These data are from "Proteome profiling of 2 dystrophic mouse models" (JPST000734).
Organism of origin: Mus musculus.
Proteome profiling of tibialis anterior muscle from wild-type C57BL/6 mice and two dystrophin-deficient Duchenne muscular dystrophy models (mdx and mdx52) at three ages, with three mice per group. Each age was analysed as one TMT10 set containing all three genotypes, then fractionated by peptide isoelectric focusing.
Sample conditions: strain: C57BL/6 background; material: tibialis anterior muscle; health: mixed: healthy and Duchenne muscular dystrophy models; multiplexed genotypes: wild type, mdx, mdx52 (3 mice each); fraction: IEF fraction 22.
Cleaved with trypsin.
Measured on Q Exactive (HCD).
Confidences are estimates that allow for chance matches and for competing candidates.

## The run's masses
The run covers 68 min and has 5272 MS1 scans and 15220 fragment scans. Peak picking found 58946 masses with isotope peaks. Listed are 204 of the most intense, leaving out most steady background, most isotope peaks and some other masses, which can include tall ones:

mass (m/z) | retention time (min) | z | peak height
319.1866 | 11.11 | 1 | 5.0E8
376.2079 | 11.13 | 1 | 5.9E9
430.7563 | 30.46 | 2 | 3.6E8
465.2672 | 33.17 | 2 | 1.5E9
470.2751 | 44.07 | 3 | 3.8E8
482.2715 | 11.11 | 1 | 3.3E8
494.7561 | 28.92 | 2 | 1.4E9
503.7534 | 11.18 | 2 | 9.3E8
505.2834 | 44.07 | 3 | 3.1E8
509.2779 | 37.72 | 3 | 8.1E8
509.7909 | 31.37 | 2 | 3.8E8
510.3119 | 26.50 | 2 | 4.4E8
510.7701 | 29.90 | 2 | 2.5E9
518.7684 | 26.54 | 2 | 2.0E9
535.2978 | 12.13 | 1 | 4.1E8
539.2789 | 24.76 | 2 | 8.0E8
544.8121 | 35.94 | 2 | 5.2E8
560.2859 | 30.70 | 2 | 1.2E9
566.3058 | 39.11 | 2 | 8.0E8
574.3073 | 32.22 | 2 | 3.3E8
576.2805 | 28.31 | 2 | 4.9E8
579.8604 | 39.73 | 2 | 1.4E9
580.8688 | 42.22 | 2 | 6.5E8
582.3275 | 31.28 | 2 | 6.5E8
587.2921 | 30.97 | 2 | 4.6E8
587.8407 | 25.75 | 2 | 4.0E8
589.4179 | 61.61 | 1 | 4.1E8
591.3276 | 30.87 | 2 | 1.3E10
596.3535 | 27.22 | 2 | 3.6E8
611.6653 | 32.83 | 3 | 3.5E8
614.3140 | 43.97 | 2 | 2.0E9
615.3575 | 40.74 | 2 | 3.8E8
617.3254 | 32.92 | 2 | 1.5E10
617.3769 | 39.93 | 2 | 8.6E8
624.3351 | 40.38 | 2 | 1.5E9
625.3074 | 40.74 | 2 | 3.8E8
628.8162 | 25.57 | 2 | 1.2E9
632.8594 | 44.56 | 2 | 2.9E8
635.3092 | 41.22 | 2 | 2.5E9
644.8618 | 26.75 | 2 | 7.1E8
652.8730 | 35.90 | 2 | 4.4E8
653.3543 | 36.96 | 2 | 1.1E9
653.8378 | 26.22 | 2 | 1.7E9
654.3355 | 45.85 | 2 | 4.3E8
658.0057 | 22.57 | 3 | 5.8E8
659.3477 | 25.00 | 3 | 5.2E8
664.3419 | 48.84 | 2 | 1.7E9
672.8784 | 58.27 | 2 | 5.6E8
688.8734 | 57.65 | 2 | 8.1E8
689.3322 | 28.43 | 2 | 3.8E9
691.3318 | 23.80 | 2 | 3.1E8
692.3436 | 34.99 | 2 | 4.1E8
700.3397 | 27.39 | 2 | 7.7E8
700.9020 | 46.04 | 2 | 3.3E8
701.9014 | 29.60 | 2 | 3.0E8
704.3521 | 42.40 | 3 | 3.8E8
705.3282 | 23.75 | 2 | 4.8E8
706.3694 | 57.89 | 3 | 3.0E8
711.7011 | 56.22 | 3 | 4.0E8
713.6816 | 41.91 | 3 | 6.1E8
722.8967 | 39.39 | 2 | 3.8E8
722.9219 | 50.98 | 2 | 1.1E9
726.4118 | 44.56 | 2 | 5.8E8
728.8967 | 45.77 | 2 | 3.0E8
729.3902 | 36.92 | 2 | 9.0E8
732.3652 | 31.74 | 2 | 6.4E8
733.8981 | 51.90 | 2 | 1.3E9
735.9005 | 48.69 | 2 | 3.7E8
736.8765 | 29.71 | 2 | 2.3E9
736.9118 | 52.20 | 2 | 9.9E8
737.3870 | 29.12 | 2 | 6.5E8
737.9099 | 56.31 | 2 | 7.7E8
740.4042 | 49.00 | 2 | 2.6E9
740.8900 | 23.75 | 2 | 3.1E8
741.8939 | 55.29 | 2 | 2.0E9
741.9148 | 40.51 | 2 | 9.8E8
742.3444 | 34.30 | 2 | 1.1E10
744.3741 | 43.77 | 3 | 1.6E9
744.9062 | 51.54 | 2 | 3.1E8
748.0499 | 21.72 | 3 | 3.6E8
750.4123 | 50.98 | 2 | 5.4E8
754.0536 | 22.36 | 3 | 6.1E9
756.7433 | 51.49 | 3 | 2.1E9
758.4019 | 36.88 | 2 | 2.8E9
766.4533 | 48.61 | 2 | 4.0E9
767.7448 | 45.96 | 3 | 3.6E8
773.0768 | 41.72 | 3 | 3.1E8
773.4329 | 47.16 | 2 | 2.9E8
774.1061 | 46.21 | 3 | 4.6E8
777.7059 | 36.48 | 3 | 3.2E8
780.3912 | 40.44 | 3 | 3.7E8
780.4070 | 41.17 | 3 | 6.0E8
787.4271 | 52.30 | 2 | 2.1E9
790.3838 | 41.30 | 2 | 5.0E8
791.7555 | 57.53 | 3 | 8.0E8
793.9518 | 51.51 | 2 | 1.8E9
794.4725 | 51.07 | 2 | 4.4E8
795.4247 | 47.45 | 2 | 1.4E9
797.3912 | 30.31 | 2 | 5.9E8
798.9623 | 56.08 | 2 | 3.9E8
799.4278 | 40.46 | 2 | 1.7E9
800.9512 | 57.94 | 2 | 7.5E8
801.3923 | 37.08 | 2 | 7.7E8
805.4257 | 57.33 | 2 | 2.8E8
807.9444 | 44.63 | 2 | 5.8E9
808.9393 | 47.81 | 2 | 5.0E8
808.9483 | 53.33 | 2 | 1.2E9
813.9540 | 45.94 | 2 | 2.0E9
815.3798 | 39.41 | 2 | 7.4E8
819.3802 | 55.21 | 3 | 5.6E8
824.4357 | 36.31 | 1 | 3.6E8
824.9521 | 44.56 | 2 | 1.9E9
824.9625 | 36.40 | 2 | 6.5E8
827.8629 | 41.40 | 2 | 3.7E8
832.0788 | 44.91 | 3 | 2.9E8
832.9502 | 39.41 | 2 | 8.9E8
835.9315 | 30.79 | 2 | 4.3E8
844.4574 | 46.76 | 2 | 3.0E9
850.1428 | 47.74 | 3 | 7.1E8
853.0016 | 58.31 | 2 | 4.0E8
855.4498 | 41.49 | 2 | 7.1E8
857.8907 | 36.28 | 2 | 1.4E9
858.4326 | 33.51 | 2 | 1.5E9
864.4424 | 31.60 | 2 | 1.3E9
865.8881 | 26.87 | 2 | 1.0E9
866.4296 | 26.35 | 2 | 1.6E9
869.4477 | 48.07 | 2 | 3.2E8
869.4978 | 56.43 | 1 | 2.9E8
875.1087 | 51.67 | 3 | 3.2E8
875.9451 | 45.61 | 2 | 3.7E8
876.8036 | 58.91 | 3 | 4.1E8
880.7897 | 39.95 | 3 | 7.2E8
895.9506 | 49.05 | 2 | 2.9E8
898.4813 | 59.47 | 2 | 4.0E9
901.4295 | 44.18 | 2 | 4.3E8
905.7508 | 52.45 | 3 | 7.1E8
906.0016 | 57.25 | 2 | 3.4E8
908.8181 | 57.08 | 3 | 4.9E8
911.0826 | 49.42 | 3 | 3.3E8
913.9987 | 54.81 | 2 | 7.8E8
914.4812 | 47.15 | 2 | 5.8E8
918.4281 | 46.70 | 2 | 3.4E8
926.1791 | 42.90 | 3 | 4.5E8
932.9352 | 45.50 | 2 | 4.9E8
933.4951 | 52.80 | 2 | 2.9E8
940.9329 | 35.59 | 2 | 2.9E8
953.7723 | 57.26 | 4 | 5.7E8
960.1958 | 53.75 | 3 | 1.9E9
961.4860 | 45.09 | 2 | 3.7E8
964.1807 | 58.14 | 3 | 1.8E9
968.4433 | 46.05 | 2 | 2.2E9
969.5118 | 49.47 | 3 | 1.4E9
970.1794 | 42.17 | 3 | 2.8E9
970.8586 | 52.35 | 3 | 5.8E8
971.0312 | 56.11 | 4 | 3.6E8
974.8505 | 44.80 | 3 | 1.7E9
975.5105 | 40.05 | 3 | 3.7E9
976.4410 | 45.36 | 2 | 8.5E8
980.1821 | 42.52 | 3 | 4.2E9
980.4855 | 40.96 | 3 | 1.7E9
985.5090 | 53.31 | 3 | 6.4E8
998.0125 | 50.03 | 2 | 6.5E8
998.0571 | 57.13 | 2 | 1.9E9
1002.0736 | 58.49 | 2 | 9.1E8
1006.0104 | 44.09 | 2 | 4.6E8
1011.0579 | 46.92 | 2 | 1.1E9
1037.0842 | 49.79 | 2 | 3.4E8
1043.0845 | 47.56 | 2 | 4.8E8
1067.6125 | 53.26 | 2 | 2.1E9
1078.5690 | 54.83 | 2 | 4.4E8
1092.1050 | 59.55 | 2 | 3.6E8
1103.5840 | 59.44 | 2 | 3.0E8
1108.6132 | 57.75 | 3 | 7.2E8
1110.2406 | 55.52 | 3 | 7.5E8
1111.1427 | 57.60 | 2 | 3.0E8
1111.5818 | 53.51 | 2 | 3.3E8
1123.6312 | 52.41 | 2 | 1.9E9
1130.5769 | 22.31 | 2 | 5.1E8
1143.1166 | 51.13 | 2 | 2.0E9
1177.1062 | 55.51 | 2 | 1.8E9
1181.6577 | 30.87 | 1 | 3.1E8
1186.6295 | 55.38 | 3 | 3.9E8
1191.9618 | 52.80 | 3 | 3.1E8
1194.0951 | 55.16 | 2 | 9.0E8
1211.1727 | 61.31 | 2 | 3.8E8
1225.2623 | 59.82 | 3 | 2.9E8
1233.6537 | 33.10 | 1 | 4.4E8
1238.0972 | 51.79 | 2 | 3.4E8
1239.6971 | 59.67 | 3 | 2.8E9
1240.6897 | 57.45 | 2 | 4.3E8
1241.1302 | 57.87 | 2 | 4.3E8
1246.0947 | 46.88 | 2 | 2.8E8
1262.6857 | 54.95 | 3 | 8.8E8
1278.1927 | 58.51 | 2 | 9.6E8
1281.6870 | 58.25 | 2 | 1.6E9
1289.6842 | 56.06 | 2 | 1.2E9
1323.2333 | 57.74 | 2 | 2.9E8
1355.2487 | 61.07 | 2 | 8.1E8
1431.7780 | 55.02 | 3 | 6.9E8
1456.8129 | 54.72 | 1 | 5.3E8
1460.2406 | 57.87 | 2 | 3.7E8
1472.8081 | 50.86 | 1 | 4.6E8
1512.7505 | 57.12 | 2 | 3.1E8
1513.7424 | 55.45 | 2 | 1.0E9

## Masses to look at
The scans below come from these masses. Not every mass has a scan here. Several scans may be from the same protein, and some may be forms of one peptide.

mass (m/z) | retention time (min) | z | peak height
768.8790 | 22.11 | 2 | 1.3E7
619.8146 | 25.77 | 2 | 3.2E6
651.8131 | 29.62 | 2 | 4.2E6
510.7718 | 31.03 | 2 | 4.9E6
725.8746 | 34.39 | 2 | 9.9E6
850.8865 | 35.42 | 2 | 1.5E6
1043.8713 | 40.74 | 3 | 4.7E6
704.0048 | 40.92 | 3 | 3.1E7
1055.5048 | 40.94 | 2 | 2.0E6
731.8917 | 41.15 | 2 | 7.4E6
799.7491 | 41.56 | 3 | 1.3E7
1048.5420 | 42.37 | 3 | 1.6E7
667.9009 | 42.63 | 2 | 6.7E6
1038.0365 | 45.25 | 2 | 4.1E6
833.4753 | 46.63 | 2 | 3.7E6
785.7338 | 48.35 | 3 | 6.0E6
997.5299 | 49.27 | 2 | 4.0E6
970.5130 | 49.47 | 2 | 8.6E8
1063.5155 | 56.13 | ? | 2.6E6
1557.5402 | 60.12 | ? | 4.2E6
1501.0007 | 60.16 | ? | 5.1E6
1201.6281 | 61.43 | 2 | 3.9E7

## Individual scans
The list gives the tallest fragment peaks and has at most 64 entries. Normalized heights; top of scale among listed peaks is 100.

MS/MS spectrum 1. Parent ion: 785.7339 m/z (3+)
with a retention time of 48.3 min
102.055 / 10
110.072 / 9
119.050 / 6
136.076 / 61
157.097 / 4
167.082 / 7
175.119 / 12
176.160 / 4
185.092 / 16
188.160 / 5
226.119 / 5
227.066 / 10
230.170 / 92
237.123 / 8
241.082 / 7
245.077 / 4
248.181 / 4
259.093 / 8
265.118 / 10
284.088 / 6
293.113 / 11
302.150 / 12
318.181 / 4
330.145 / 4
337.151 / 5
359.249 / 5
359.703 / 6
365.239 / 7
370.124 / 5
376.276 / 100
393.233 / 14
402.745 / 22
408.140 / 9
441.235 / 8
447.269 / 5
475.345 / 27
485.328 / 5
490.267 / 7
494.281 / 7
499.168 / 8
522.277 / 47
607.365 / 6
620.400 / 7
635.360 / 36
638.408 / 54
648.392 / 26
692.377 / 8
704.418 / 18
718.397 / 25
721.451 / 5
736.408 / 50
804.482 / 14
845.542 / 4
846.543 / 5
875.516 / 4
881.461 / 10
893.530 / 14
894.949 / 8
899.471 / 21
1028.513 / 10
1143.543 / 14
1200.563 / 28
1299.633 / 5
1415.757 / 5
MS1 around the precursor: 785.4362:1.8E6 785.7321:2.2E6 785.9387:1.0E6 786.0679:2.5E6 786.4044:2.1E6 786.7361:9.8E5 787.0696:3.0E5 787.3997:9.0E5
Fragment assignments: [(393.233, "b1 +[+229.1629]-Y"), (522.277, "b2 +E"), (635.360, "b3 +I"), (736.408, "b4 +T"), (899.471, "b5 +Y"), (1028.513, "b6 +E"), (1143.543, "b7 +D"), (1200.563, "b8 +G"), (1299.633, "b9 +V"), (718.397, "b4-H2O"), (881.461, "b5-H2O"), (365.239, "a1"), (494.281, "a2"), (607.365, "a3"), (408.140, "internal YED"), (620.400, "internal YVK[+229.1629]"), (102.055, "imm(E)"), (136.076, "imm(Y)"), (230.170, "intact tag")]
Call: [+229.1629]-YEITYEDGVATMYVK[+229.1629]D, 99%
Source protein: Titin (Ttn, A2ASS6)

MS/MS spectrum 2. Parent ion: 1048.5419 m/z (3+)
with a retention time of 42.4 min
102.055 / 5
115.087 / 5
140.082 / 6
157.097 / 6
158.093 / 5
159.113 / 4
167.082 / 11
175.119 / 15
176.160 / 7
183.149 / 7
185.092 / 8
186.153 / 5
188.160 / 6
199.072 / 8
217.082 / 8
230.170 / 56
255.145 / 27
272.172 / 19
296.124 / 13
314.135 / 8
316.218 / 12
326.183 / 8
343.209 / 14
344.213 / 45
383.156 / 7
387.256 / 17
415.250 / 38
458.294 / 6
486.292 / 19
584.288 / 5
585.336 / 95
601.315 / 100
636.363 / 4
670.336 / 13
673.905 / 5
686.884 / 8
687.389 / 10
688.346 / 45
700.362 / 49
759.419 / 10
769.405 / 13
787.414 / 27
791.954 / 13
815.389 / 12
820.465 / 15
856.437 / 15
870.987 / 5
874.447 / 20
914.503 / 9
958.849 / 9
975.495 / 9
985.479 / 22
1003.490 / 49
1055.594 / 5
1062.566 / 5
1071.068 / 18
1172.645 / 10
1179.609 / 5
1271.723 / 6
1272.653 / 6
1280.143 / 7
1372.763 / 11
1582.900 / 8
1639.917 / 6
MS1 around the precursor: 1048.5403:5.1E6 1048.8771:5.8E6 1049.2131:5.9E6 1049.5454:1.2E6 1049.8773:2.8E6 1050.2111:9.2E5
Fragment assignments: [(175.119, "y1 +R"), (272.172, "y2 +P"), (343.209, "y3 +A"), (585.336, "y5 +VE[+14.0157]"), (700.362, "y6 +D"), (815.389, "y7 +D"), (1172.645, "y8 +K[+229.1629]"), (1271.723, "y9 +V"), (636.363, "y9++"), (1372.763, "y10 +T"), (686.884, "y10++"), (1582.900, "y12 +PI"), (791.954, "y12++"), (1639.917, "y13 +G"), (820.465, "y13++"), (870.987, "y14++ +T"), (914.503, "y15++ +S"), (1071.068, "y18++ +PSE"), (344.213, "b1 +[+229.1629]-N"), (415.250, "b2 +A"), (486.292, "b3 +A"), (601.315, "b4 +D"), (688.346, "b5 +S"), (787.414, "b6 +V"), (874.447, "b7 +S"), (1003.490, "b8 +E"), (1280.143, "b21++"), (158.093, "y1-NH3"), (255.145, "y2-NH3"), (326.183, "y3-NH3"), (584.288, "b4-NH3"), (670.336, "b5-H2O"), (769.405, "b6-H2O"), (856.437, "b7-H2O"), (985.479, "b8-H2O"), (316.218, "a1"), (387.256, "a2"), (458.294, "a3"), (759.419, "a6"), (975.495, "a8"), (157.097, "internal PS-CO"), (167.082, "internal PS-H2O"), (185.092, "internal PS"), (199.072, "internal SE-H2O"), (217.082, "internal SE"), (296.124, "internal SEP-H2O"), (314.135, "internal SEP"), (687.389, "internal VK[+229.1629]DD"), (102.055, "imm(E)"), (230.170, "intact tag")]
Call: [+229.1629]-NAADSVSEPSESTGPITVK[+229.1629]DDVE[+14.0157]APR, 90%
Source protein: Titin (Ttn, A2ASS6)

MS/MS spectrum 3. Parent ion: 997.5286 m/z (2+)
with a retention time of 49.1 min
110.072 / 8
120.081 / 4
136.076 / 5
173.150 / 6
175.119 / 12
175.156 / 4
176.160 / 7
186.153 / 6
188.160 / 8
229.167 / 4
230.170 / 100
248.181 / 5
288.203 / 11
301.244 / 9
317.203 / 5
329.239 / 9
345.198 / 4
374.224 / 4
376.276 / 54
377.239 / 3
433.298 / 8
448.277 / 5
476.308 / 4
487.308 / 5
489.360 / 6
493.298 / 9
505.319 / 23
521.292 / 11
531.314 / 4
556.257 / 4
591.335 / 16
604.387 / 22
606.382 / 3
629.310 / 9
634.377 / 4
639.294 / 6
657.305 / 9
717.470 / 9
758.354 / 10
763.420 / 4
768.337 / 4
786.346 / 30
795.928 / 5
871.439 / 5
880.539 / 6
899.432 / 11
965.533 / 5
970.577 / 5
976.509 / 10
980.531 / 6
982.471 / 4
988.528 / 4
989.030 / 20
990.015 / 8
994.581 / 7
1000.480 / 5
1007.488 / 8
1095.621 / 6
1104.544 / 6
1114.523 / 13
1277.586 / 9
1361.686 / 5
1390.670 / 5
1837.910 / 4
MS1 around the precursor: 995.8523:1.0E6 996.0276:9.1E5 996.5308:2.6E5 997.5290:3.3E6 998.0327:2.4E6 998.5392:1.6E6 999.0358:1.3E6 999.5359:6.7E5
Fragment assignments: [(376.276, "y1 +K[+229.1629]"), (505.319, "y2 +E"), (604.387, "y3 +V"), (717.470, "y4 +I"), (880.539, "y5 +Y"), (994.581, "y6 +N"), (1095.621, "y7 +T"), (345.198, "b1 +[+229.1629]-D"), (556.257, "b4 +D[-18.0106]GG"), (657.305, "b5 +T"), (786.346, "b6 +E"), (899.432, "b7 +I"), (1000.480, "b8 +T"), (1114.523, "b9 +N"), (1277.586, "b10 +Y"), (1390.670, "b11 +I"), (487.308, "y2-H2O"), (639.294, "b5-H2O"), (768.337, "b6-H2O"), (982.471, "b8-H2O"), (317.203, "a1"), (629.310, "a5"), (758.354, "a6"), (871.439, "a7"), (988.528, "parent-H2O++"), (136.076, "imm(Y)"), (230.170, "intact tag")]
Call: [+229.1629]-DD[-18.0106]GGTEITNYIVEK[+229.1629], 80%
Source protein: Titin (Ttn, A2ASS6), if the peptide is right

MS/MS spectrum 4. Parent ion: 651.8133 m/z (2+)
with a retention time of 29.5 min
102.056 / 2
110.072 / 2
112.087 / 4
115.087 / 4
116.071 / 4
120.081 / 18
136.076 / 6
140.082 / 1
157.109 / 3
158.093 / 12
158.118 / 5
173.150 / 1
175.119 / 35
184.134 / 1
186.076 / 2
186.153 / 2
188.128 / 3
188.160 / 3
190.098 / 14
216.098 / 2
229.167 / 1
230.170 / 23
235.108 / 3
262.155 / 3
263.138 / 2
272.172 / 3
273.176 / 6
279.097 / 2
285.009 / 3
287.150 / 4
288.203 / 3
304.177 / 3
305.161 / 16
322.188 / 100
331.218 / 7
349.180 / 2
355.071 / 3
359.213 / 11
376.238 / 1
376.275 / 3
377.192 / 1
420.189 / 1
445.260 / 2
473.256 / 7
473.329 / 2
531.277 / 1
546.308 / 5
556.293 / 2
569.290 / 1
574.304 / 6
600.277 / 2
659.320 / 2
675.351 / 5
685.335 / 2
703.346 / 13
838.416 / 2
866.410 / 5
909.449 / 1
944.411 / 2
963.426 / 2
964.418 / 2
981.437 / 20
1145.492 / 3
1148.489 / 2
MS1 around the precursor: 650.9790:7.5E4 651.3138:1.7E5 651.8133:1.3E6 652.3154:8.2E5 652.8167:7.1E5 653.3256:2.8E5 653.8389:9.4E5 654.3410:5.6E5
Fragment assignments: [(175.119, "y1 +R"), (322.188, "y2 +F"), (600.277, "y4 +YN[+0.9840]"), (944.411, "y7 +NTE"), (359.213, "b1 +[+229.1629]-E"), (473.256, "b2 +N"), (574.304, "b3 +T"), (703.346, "b4 +E"), (866.410, "b5 +Y"), (981.437, "b6 +N[+0.9840]"), (157.109, "y1-H2O"), (158.093, "y1-NH3"), (304.177, "y2-H2O"), (305.161, "y2-NH3"), (420.189, "y3-NH3"), (556.293, "b3-H2O"), (685.335, "b4-H2O"), (963.426, "b6-H2O"), (964.418, "b6-NH3"), (331.218, "a1"), (445.260, "a2"), (546.308, "a3"), (675.351, "a4"), (838.416, "a5"), (216.098, "internal NT"), (279.097, "internal YN[+0.9840]"), (102.056, "imm(E)"), (112.087, "imm(R-NH3)"), (120.081, "imm(F)"), (136.076, "imm(Y)"), (230.170, "intact tag")]
Call: [+229.1629]-ENTEYN[+0.9840]FR, 99%
Source protein: Titin (Ttn, A2ASS6)

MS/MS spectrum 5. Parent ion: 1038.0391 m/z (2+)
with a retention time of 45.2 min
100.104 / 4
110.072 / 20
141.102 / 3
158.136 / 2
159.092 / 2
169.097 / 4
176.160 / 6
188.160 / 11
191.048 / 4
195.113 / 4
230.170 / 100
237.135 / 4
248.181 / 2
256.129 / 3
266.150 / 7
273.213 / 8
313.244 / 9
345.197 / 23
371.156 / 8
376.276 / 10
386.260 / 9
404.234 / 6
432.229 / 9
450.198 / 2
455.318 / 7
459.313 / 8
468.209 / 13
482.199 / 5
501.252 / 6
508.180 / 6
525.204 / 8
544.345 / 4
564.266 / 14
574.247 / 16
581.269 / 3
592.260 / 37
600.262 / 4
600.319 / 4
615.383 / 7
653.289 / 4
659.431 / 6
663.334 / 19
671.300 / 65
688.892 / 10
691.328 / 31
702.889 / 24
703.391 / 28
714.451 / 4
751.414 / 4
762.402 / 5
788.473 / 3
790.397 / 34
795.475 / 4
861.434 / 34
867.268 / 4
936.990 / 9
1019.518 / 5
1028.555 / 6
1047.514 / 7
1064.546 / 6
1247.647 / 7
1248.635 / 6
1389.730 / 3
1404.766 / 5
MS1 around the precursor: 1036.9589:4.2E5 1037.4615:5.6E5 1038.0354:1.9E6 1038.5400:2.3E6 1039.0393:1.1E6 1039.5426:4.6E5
Fragment assignments: [(574.247, "y7"), (671.300, "y8 +P"), (1028.555, "y9 +K[+229.1629]"), (345.197, "b1 +[+229.1629]-D"), (432.229, "b2 +S"), (592.260, "b3 +C[+57.0215]"), (691.328, "b4 +V"), (790.397, "b5 +V"), (861.434, "b6 +A"), (1047.514, "b7 +W"), (1404.766, "b8 +K[+229.1629]"), (702.889, "b8++"), (751.414, "b9++ +P"), (653.289, "y8-H2O"), (404.234, "a2"), (564.266, "a3"), (663.334, "a4"), (762.402, "a5"), (1019.518, "a7"), (141.102, "internal PA-CO"), (169.097, "internal PA"), (195.113, "internal PP"), (256.129, "internal PAS"), (266.150, "internal PPA"), (371.156, "internal PASD"), (455.318, "internal K[+229.1629]P"), (468.209, "internal PPASD"), (544.345, "internal WK[+229.1629]"), (615.383, "internal AWK[+229.1629]"), (714.451, "internal VAWK[+229.1629]"), (159.092, "imm(W)"), (230.170, "intact tag"), (703.391, "b8++ isotope")]
Call: [+229.1629]-DSC[+57.0215]VVAWK[+229.1629]PPASDGGA, 99%
Source protein: Titin (Ttn, A2ASS6)

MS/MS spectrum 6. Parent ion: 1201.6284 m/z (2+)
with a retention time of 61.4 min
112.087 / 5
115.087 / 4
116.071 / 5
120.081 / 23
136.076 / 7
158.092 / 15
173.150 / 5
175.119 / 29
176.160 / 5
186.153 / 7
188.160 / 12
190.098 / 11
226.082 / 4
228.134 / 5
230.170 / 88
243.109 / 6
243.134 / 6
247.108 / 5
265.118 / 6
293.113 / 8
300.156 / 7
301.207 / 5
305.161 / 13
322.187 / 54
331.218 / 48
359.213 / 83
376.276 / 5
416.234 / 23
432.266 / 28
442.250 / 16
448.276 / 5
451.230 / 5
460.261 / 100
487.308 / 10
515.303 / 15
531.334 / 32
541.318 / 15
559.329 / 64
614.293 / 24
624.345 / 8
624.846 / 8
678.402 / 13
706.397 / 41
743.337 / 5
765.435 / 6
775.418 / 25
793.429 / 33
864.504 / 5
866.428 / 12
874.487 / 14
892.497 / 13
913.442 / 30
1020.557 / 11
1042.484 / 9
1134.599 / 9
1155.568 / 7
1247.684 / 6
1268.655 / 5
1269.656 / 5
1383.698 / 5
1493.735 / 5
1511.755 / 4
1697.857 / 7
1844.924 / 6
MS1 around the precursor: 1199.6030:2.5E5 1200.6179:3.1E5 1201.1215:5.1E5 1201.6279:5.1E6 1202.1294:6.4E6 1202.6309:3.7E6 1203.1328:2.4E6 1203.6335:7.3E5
Fragment assignments: [(175.119, "y1 +R"), (322.187, "y2 +F"), (451.230, "y3 +E"), (614.293, "y4 +Y"), (743.337, "y5 +E"), (913.442, "y7 +GL"), (1042.484, "y8 +E"), (1155.568, "y9 +I"), (1268.655, "y10 +L"), (359.213, "b1 +[+229.1629]-E"), (460.261, "b2 +T"), (559.329, "b3 +V"), (706.397, "b4 +F"), (793.429, "b5 +S"), (892.497, "b6 +V"), (1020.557, "b7 +Q"), (1134.599, "b8 +N"), (1247.684, "b9 +L"), (158.092, "y1-NH3"), (305.161, "y2-NH3"), (1493.735, "y12-NH3"), (442.250, "b2-H2O"), (541.318, "b3-H2O"), (775.418, "b5-H2O"), (874.487, "b6-H2O"), (331.218, "a1"), (432.266, "a2"), (531.334, "a3"), (678.402, "a4"), (765.435, "a5"), (864.504, "a6"), (228.134, "internal VQ"), (243.109, "internal QN"), (243.134, "internal IE"), (265.118, "internal EY-CO"), (293.113, "internal EY"), (300.156, "internal IEG"), (112.087, "imm(R-NH3)"), (120.081, "imm(F)"), (136.076, "imm(Y)"), (230.170, "intact tag"), (1269.656, "y10 isotope")]
Call: [+229.1629]-ETVFSVQNLIEGLEYEFR, 99%
Source protein: Titin (Ttn, A2ASS6)

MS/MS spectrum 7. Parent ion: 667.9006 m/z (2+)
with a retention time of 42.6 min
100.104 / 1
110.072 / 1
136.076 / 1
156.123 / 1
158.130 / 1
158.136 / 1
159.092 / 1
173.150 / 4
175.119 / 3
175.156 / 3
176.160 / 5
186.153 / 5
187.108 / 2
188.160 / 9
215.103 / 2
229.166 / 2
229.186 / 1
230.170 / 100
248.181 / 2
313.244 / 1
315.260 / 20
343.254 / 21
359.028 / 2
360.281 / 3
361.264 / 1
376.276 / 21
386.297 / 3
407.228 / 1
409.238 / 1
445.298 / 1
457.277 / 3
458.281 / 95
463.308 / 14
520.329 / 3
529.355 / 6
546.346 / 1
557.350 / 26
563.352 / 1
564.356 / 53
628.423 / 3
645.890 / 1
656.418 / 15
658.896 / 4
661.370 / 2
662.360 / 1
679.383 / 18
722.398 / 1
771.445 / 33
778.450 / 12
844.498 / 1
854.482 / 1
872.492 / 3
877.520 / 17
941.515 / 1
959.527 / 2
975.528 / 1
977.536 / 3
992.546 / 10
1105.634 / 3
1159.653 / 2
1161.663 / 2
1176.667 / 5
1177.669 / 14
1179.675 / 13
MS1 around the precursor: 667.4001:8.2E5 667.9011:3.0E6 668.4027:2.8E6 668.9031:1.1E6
Fragment assignments: [(376.276, "y1 +K[+229.1629]"), (463.308, "y2 +S"), (564.356, "y3 +T"), (679.383, "y4 +D"), (778.450, "y5 +V"), (877.520, "y6 +V"), (992.546, "y7 +D"), (343.254, "b1 +[+229.1629]-L"), (458.281, "b2 +D"), (557.350, "b3 +V"), (656.418, "b4 +V"), (771.445, "b5 +D"), (872.492, "b6 +T"), (959.527, "b7 +S"), (445.298, "y2-H2O"), (546.346, "y3-H2O"), (661.370, "y4-H2O"), (662.360, "y4-NH3"), (975.528, "y7-NH3"), (854.482, "b6-H2O"), (941.515, "b7-H2O"), (315.260, "a1"), (529.355, "a3"), (628.423, "a4"), (844.498, "a6"), (658.896, "parent-H2O++"), (187.108, "internal DV-CO"), (215.103, "internal DV"), (230.170, "intact tag")]
Call: [+229.1629]-LDVVDTSK[+229.1629], 99%
Source protein: Titin (Ttn, A2ASS6)

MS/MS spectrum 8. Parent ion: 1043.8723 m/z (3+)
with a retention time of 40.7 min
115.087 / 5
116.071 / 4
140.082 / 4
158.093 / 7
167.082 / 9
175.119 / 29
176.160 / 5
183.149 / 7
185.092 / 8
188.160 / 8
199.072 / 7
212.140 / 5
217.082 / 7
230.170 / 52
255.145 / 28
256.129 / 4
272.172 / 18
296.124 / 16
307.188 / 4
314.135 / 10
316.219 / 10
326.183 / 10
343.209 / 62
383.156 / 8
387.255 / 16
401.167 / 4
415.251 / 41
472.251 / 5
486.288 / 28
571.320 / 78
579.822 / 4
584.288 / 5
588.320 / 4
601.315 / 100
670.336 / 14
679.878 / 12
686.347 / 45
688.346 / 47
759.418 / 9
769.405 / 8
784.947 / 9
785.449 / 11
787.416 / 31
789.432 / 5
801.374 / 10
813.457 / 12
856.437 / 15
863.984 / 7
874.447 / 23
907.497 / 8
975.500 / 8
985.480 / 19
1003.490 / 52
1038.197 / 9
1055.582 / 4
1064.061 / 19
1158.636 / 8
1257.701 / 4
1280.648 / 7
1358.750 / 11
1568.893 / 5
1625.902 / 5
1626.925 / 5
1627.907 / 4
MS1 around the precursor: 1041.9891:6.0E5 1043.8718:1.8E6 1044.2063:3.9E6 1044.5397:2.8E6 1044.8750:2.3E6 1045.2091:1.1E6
Against scan 2, the neutral mass is about 14.01 Da lighter. Shared peaks include that scan's b4, b5, b6, b7, b8, y1, y2 and y3. Moved by the same mass: scan 2's y5 to 571.320, y6 to 686.347, y7 to 801.374, y8 to 1158.636, y9 to 1257.701.
Fragment assignments: [(175.119, "y1 +R"), (272.172, "y2 +P"), (343.209, "y3 +A"), (472.251, "y4 +E"), (571.320, "y5 +V"), (686.347, "y6 +D"), (801.374, "y7 +D"), (1158.636, "y8 +K[+229.1629]"), (579.822, "y8++"), (1257.701, "y9 +V"), (1358.750, "y10 +T"), (679.878, "y10++"), (1568.893, "y12 +PI"), (784.947, "y12++"), (1625.902, "y13 +G"), (813.457, "y13++"), (863.984, "y14++ +T"), (907.497, "y15++ +S"), (1064.061, "y18++ +PSE"), (415.251, "b2 +[+229.1629]-NA"), (486.288, "b3 +A"), (601.315, "b4 +D"), (688.346, "b5 +S"), (787.416, "b6 +V"), (874.447, "b7 +S"), (1003.490, "b8 +E"), (158.093, "y1-NH3"), (255.145, "y2-NH3"), (326.183, "y3-NH3"), (584.288, "b4-NH3"), (670.336, "b5-H2O"), (769.405, "b6-H2O"), (856.437, "b7-H2O"), (985.480, "b8-H2O"), (316.219, "a1"), (387.255, "a2"), (759.418, "a6"), (975.500, "a8"), (1038.197, "parent-NH3+++"), (167.082, "internal PS-H2O"), (185.092, "internal PS"), (199.072, "internal SE-H2O"), (217.082, "internal SE"), (256.129, "internal TGP"), (296.124, "internal SEP-H2O"), (314.135, "internal SEP"), (401.167, "internal SEPS"), (588.320, "internal K[+229.1629]DD"), (230.170, "intact tag"), (785.449, "y12++ isotope")]
Call: [+229.1629]-NAADSVSEPSESTGPITVK[+229.1629]DDVEAPR, 99%
Source protein: Titin (Ttn, A2ASS6)

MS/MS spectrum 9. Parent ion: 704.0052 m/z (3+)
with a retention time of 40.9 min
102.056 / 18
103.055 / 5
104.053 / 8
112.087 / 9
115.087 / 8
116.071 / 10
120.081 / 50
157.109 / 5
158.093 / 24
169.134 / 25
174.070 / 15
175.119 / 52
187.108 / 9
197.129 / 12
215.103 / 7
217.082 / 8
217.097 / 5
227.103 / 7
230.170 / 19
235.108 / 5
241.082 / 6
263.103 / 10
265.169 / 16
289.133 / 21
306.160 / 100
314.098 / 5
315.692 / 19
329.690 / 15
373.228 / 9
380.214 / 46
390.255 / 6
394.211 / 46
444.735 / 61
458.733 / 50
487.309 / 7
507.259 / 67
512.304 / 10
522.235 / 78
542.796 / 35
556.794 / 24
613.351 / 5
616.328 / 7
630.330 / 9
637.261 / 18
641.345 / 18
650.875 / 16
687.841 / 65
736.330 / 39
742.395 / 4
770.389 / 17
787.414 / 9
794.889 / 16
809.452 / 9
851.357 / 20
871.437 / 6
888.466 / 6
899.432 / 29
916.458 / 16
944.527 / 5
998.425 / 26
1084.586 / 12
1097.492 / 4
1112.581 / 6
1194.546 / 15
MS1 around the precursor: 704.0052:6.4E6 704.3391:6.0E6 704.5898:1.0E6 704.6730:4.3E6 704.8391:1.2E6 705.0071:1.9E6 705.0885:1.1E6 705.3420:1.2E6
Fragment assignments: [(175.119, "y1 +R"), (306.160, "y2 +M"), (522.235, "y4 +SE"), (637.261, "y5 +D"), (736.330, "y6 +V"), (851.357, "y7 +D"), (998.425, "y8 +F"), (1097.492, "y9 +V"), (1194.546, "y10 +P"), (373.228, "b1 +[+229.1629]-E[+14.0157]"), (265.169, "b2++ +R"), (329.690, "b3++ +E"), (787.414, "b4 +E"), (394.211, "b4++"), (916.458, "b5 +E"), (458.733, "b5++"), (507.259, "b6++ +P"), (1112.581, "b7 +V"), (556.794, "b7++"), (630.330, "b8++ +F"), (687.841, "b9++ +D"), (794.889, "b11++ +VD"), (157.109, "y1-H2O"), (158.093, "y1-NH3"), (289.133, "y2-NH3"), (512.304, "b2-NH3"), (641.345, "b3-NH3"), (770.389, "b4-NH3"), (899.432, "b5-NH3"), (888.466, "a5"), (1084.586, "a7"), (169.134, "internal PV-CO"), (187.108, "internal DV-CO"), (197.129, "internal PV"), (215.103, "internal DV"), (217.082, "internal SE"), (227.103, "internal EP"), (235.108, "internal FD-CO"), (263.103, "internal FD"), (102.056, "imm(E)"), (104.053, "imm(M)"), (112.087, "imm(R-NH3)"), (120.081, "imm(F)"), (230.170, "intact tag")]
Call: [+229.1629]-E[+14.0157]REEEPVFDVDSEMR, 90%
Source protein: Titin (Ttn, A2ASS6)

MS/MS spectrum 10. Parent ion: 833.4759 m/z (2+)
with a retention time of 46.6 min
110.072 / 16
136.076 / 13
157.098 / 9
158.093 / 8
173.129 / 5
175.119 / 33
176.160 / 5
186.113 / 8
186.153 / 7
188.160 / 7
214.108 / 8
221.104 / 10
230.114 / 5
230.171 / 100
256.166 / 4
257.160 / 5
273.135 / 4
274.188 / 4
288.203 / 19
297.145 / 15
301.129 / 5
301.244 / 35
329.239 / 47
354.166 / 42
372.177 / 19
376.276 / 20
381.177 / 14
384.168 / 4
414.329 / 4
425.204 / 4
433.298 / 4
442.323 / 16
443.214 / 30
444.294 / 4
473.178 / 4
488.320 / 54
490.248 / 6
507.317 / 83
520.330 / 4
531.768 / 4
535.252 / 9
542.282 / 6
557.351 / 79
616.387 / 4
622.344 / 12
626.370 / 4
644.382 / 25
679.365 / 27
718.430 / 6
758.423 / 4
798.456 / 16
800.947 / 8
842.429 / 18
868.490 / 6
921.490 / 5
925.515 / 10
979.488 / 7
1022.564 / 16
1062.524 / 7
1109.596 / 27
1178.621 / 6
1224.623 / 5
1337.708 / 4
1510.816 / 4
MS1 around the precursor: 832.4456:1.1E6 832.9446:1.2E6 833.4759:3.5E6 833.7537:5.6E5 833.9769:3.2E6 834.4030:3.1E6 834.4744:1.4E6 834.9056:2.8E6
Fragment assignments: [(175.119, "y1 +R"), (274.188, "y2 +V"), (488.320, "y4 +IT"), (868.490, "y8"), (925.515, "y9 +G"), (1022.564, "y10 +P"), (1109.596, "y11 +S"), (1224.623, "y12 +D"), (1337.708, "y13 +L"), (329.239, "b1 +[+229.1629]-V"), (442.323, "b2 +L"), (557.351, "b3 +D"), (644.382, "b4 +S"), (798.456, "b6 +PG"), (1178.621, "b10"), (158.093, "y1-NH3"), (257.160, "y2-NH3"), (626.370, "b4-H2O"), (301.244, "a1"), (414.329, "a2"), (616.387, "a4"), (381.177, "internal PPAN[+0.9840]"), (535.252, "internal PGPPAN[+0.9840]"), (230.171, "intact tag")]
Call: [+229.1629]-VLDSPGPPAN[+0.9840]ITVR, 98%
Source protein: Titin (Ttn, A2ASS6)

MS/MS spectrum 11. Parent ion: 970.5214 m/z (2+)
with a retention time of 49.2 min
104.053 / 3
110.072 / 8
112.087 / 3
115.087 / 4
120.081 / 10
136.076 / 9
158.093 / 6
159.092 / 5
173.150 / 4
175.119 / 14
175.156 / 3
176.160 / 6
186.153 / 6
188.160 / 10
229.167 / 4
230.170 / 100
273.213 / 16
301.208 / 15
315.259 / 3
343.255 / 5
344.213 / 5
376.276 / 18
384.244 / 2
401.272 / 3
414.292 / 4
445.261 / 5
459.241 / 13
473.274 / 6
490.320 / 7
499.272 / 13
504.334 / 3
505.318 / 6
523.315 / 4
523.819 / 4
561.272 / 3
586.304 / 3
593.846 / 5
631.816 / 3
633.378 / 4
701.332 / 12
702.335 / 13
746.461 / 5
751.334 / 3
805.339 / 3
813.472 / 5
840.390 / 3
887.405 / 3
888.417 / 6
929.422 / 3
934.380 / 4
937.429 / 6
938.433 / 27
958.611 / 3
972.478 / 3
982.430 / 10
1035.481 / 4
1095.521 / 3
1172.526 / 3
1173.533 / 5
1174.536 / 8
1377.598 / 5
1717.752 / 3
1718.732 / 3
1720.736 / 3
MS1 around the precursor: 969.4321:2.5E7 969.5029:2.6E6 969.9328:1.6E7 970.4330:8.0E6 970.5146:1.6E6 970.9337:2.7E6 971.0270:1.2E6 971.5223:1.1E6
Fragment assignments: [(376.276, "y1 +K[+229.1629]"), (490.320, "y2 +N"), (633.378, "y3 +E[+14.0157]"), (746.461, "y4 +L"), (958.611, "y6 +LV"), (344.213, "b1 +[+229.1629]-N"), (459.241, "b2 +D"), (982.430, "b7"), (1095.521, "b8 +L"), (136.076, "imm(Y)"), (230.170, "intact tag")]
Call: [+229.1629]-NDSGTYDLVLE[+14.0157]NK[+229.1629], 90%
Source protein: Titin (Ttn, A2ASS6)

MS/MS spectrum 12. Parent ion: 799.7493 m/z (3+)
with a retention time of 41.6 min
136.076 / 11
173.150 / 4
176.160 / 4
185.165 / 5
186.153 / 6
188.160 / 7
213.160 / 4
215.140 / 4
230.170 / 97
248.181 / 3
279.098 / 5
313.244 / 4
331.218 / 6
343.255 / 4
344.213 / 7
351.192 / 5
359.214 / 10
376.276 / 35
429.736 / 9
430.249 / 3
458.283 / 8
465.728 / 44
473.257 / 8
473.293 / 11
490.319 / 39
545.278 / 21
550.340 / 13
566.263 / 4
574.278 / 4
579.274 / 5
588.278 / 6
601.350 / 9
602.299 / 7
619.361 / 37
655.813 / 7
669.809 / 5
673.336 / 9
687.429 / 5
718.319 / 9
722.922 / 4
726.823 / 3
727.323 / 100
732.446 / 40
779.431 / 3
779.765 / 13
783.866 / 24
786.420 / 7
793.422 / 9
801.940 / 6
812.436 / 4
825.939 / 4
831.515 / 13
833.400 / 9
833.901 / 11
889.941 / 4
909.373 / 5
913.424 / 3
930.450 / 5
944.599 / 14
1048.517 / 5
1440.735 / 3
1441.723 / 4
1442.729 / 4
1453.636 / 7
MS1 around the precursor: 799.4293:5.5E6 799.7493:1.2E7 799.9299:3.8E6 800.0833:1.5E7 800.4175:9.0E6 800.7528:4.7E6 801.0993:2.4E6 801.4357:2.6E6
Fragment assignments: [(376.276, "y1 +K[+229.1629]"), (490.319, "y2 +N"), (619.361, "y3 +E"), (732.446, "y4 +L"), (831.515, "y5 +V"), (944.599, "y6 +L"), (359.214, "b1 +[+229.1629]-E"), (430.249, "b2 +A"), (545.278, "b3 +D"), (351.192, "b4++ +R"), (930.450, "b6 +ND"), (465.728, "b6++"), (588.278, "b9++ +SGT"), (669.809, "b10++ +Y"), (1453.636, "b11 +D"), (727.323, "b11++"), (783.866, "b12++ +L"), (833.400, "b13++ +V"), (889.941, "b14++ +L"), (473.293, "y2-NH3"), (601.350, "y3-H2O"), (913.424, "b6-NH3"), (579.274, "b9-H2O++"), (718.319, "b11-H2O++"), (331.218, "a1"), (185.165, "internal LV-CO"), (213.160, "internal LV"), (279.098, "internal YD"), (136.076, "imm(Y)"), (230.170, "intact tag"), (833.901, "b13++ isotope")]
Call: [+229.1629]-EADRNDSGTYDLVLENK[+229.1629], 99%
Source protein: Titin (Ttn, A2ASS6)

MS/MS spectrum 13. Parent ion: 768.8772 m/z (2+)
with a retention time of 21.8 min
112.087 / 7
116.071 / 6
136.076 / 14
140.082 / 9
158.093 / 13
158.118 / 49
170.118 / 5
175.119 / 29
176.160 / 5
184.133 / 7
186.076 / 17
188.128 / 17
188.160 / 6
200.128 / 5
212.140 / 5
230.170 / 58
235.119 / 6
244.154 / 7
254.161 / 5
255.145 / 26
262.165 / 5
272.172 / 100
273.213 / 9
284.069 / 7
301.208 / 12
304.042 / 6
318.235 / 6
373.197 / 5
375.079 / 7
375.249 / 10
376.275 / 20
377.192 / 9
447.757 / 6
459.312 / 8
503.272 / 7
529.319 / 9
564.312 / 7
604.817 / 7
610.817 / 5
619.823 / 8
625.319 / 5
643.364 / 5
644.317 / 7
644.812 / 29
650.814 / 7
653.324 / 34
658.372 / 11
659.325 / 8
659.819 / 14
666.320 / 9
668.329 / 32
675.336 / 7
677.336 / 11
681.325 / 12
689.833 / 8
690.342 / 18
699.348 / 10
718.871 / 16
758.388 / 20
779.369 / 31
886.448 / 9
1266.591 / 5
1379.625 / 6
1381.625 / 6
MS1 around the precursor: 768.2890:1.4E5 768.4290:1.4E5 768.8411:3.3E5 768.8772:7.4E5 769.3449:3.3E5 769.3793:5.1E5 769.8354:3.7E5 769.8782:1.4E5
Fragment assignments: [(175.119, "y1 +R"), (272.172, "y2 +P"), (779.369, "y7"), (301.208, "b1 +[+229.1629]-A"), (529.319, "b2 +K[+100.0160]"), (643.364, "b3 +N"), (758.388, "b4 +D"), (886.448, "b6 +AG"), (158.093, "y1-NH3"), (254.161, "y2-H2O"), (255.145, "y2-NH3"), (273.213, "a1"), (112.087, "imm(R-NH3)"), (136.076, "imm(Y)"), (230.170, "intact tag")]
Call: [+229.1629]-AK[+100.0160]NDAGYSEPR, 90%
Source protein: Titin (Ttn, A2ASS6)

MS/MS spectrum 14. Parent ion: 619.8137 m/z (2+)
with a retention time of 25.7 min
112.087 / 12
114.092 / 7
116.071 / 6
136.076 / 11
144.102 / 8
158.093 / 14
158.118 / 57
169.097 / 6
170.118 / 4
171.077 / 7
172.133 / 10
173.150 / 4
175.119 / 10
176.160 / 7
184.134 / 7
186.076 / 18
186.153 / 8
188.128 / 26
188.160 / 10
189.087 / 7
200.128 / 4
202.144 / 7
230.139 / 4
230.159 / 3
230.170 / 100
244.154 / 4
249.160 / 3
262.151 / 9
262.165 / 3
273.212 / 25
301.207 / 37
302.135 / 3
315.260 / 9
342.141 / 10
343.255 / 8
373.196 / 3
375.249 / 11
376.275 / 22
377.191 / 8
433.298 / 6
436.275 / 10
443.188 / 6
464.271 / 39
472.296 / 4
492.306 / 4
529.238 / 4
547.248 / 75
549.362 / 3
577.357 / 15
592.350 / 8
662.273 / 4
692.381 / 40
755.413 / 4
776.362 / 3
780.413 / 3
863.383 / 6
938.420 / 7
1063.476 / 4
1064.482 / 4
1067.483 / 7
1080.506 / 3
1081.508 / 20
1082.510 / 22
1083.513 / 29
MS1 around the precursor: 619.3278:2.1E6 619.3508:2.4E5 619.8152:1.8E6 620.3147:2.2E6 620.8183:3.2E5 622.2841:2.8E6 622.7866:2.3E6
Fragment assignments: [(175.119, "y1 +R"), (262.151, "y2 +S"), (547.248, "y5 +STD[-18.0106]"), (662.273, "y6 +D"), (938.420, "y8 +YI"), (301.207, "b1 +[+229.1629]-A"), (464.271, "b2 +Y"), (577.357, "b3 +I"), (692.381, "b4 +D"), (158.093, "y1-NH3"), (342.141, "y3-NH3"), (443.188, "y4-NH3"), (529.238, "y5-H2O"), (273.212, "a1"), (436.275, "a2"), (549.362, "a3"), (112.087, "imm(R-NH3)"), (136.076, "imm(Y)"), (230.170, "intact tag")]
Call: [+229.1629]-AYIDSTD[-18.0106]SR, 85%
Source protein: Titin (Ttn, A2ASS6)

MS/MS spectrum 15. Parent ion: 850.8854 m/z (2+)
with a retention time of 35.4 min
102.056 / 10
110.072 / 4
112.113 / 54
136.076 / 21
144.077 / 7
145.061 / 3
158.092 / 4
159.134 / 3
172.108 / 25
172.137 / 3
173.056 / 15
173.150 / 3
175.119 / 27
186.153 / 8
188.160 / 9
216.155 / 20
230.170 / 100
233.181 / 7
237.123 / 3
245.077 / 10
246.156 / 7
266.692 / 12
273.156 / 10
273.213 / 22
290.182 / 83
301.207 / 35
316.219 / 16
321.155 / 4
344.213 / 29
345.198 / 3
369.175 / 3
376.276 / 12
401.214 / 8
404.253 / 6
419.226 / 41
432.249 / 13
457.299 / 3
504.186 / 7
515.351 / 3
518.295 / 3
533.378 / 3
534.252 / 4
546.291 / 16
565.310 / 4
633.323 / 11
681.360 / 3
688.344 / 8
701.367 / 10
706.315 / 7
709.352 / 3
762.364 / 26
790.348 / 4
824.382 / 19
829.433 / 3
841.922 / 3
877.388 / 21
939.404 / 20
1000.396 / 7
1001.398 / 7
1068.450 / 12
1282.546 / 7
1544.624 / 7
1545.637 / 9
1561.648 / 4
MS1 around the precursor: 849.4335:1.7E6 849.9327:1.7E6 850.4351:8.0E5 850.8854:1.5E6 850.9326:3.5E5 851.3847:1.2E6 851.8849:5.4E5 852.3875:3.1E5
Fragment assignments: [(175.119, "y1 +R"), (419.226, "y3 +E[+14.0157]T"), (534.252, "y4 +D"), (633.323, "y5 +V"), (762.364, "y6 +E"), (877.388, "y7 +D"), (301.207, "b1 +[+229.1629]-A"), (432.249, "b2 +M"), (546.291, "b3 +N"), (709.352, "b4 +Y"), (824.382, "b5 +D"), (939.404, "b6 +D"), (1068.450, "b7 +E"), (1282.546, "b9 +VD"), (158.092, "y1-NH3"), (401.214, "y3-H2O"), (273.213, "a1"), (404.253, "a2"), (518.295, "a3"), (681.360, "a4"), (102.056, "imm(E)"), (136.076, "imm(Y)"), (230.170, "intact tag")]
Call: [+229.1629]-AMNYDDEVDE[+14.0157]TR, 80%
Source protein: Titin (Ttn, A2ASS6), if the peptide is right

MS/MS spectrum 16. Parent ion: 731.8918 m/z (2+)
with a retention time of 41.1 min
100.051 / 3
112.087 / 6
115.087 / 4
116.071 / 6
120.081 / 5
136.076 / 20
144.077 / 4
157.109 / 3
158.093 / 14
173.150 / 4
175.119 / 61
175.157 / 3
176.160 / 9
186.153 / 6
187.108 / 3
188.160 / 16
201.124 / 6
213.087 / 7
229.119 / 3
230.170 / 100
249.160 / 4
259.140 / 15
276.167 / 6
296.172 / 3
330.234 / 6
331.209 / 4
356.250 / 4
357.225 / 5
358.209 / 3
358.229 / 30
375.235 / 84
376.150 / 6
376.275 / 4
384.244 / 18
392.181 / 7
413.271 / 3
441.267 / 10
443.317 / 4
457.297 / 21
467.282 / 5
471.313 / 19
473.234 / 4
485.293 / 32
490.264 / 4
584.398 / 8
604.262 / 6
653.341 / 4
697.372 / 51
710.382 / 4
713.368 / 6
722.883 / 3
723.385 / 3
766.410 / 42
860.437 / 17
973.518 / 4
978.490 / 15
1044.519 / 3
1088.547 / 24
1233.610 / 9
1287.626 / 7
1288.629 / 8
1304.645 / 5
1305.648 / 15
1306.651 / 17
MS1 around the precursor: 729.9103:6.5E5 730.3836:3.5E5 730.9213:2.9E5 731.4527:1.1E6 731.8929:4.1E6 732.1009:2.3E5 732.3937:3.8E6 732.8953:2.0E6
Fragment assignments: [(175.119, "y1 +R"), (276.167, "y2 +T"), (375.235, "y3 +V"), (490.264, "y4 +D"), (766.410, "y6 +YI"), (978.490, "y8 +PD"), (384.244, "b2 +[+229.1629]-PG"), (485.293, "b3 +T"), (697.372, "b5 +PD"), (860.437, "b6 +Y"), (973.518, "b7 +I"), (1088.547, "b8 +D"), (157.109, "y1-H2O"), (158.093, "y1-NH3"), (259.140, "y2-NH3"), (357.225, "y3-H2O"), (358.209, "y3-NH3"), (473.234, "y4-NH3"), (467.282, "b3-H2O"), (356.250, "a2"), (457.297, "a3"), (722.883, "parent-H2O++"), (723.385, "parent-NH3++"), (201.124, "internal VT"), (213.087, "internal PD"), (229.119, "internal ID"), (376.150, "internal PDY"), (392.181, "internal DYI"), (604.262, "internal PDYID"), (112.087, "imm(R-NH3)"), (136.076, "imm(Y)"), (230.170, "intact tag")]
Call: [+229.1629]-PGTPDYIDVTR, 99%
Source protein: Titin (Ttn, A2ASS6)

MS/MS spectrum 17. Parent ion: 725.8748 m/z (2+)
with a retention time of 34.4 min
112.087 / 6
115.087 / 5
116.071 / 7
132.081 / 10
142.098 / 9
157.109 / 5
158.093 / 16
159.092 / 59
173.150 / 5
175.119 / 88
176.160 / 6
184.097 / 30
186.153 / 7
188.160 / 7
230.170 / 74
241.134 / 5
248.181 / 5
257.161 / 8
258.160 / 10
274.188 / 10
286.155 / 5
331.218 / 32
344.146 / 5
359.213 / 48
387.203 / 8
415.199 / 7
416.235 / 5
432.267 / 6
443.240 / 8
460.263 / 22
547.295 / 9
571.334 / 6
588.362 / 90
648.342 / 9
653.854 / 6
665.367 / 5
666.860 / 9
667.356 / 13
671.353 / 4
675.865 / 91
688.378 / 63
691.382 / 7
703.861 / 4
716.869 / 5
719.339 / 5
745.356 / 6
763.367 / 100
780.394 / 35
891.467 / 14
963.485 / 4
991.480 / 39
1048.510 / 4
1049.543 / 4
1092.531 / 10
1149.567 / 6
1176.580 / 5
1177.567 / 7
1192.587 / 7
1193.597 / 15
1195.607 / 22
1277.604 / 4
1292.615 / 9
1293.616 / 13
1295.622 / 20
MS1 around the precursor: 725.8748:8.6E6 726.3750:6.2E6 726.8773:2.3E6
Fragment assignments: [(175.119, "y1 +R"), (274.188, "y2 +V"), (688.378, "y4 +K[+100.0160]W"), (1092.531, "y8"), (359.213, "b1 +[+229.1629]-E"), (460.263, "b2 +T"), (547.295, "b3 +S"), (648.342, "b4 +T"), (763.367, "b5 +D"), (991.480, "b6 +K[+100.0160]"), (1177.567, "b7 +W"), (157.109, "y1-H2O"), (158.093, "y1-NH3"), (257.161, "y2-NH3"), (443.240, "y3-NH3"), (671.353, "y4-NH3"), (745.356, "b5-H2O"), (331.218, "a1"), (432.267, "a2"), (963.485, "a6"), (1149.567, "a7"), (716.869, "parent-H2O++"), (258.160, "internal WV-CO"), (286.155, "internal WV"), (344.146, "internal DK[+100.0160]"), (387.203, "internal K[+100.0160]W-CO"), (415.199, "internal K[+100.0160]W"), (112.087, "imm(R-NH3)"), (159.092, "imm(W)"), (230.170, "intact tag")]
Call: [+229.1629]-ETSTDK[+100.0160]WVR, 85%
Source protein: Titin (Ttn, A2ASS6)

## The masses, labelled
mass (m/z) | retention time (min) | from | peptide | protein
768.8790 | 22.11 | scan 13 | [+229.1629]-AK[+100.0160]NDAGYSEPR | Ttn
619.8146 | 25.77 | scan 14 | [+229.1629]-AYIDSTD[-18.0106]SR | Ttn
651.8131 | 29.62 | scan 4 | [+229.1629]-ENTEYN[+0.9840]FR | Ttn
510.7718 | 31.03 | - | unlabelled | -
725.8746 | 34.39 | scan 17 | [+229.1629]-ETSTDK[+100.0160]WVR | Ttn
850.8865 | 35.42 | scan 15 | [+229.1629]-AMNYDDEVDE[+14.0157]TR (uncertain) | Ttn, if the peptide is right
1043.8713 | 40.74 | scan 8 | [+229.1629]-NAADSVSEPSESTGPITVK[+229.1629]DDVEAPR | Ttn
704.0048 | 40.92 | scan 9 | [+229.1629]-E[+14.0157]REEEPVFDVDSEMR | Ttn
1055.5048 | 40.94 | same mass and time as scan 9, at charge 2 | [+229.1629]-E[+14.0157]REEEPVFDVDSEMR | Ttn
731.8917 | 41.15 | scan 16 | [+229.1629]-PGTPDYIDVTR | Ttn
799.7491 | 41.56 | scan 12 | [+229.1629]-EADRNDSGTYDLVLENK[+229.1629] | Ttn
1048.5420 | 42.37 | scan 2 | [+229.1629]-NAADSVSEPSESTGPITVK[+229.1629]DDVE[+14.0157]APR | Ttn
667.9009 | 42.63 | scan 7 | [+229.1629]-LDVVDTSK[+229.1629] | Ttn
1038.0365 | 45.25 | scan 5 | [+229.1629]-DSC[+57.0215]VVAWK[+229.1629]PPASDGGA | Ttn
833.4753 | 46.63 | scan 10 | [+229.1629]-VLDSPGPPAN[+0.9840]ITVR | Ttn
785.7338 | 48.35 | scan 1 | [+229.1629]-YEITYEDGVATMYVK[+229.1629]D | Ttn
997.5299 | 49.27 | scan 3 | [+229.1629]-DD[-18.0106]GGTEITNYIVEK[+229.1629] (uncertain) | Ttn, if the peptide is right
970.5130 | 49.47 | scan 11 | [+229.1629]-NDSGTYDLVLE[+14.0157]NK[+229.1629] | Ttn
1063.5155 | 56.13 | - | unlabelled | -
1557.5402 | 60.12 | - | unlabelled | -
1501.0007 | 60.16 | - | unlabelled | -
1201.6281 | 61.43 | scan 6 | [+229.1629]-ETVFSVQNLIEGLEYEFR | Ttn

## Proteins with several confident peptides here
- Scans 1, 2, 4, 5, 6, 7, 8, 9, 10, 11, 12, 13, 14, 16 and 17: 14 peptides of Titin (Ttn, A2ASS6). These scans cover residues 26859-26866, 27552-27577, 27968-27982, 28020-28028, 28063-28076, 29647-29657, 30341-30348, 30409-30419, 31985-32001, 32159-32167, 32628-32643, 32670-32687 and 33404-33419 of its 35213 residues. Scans 3 and 15 may belong here too.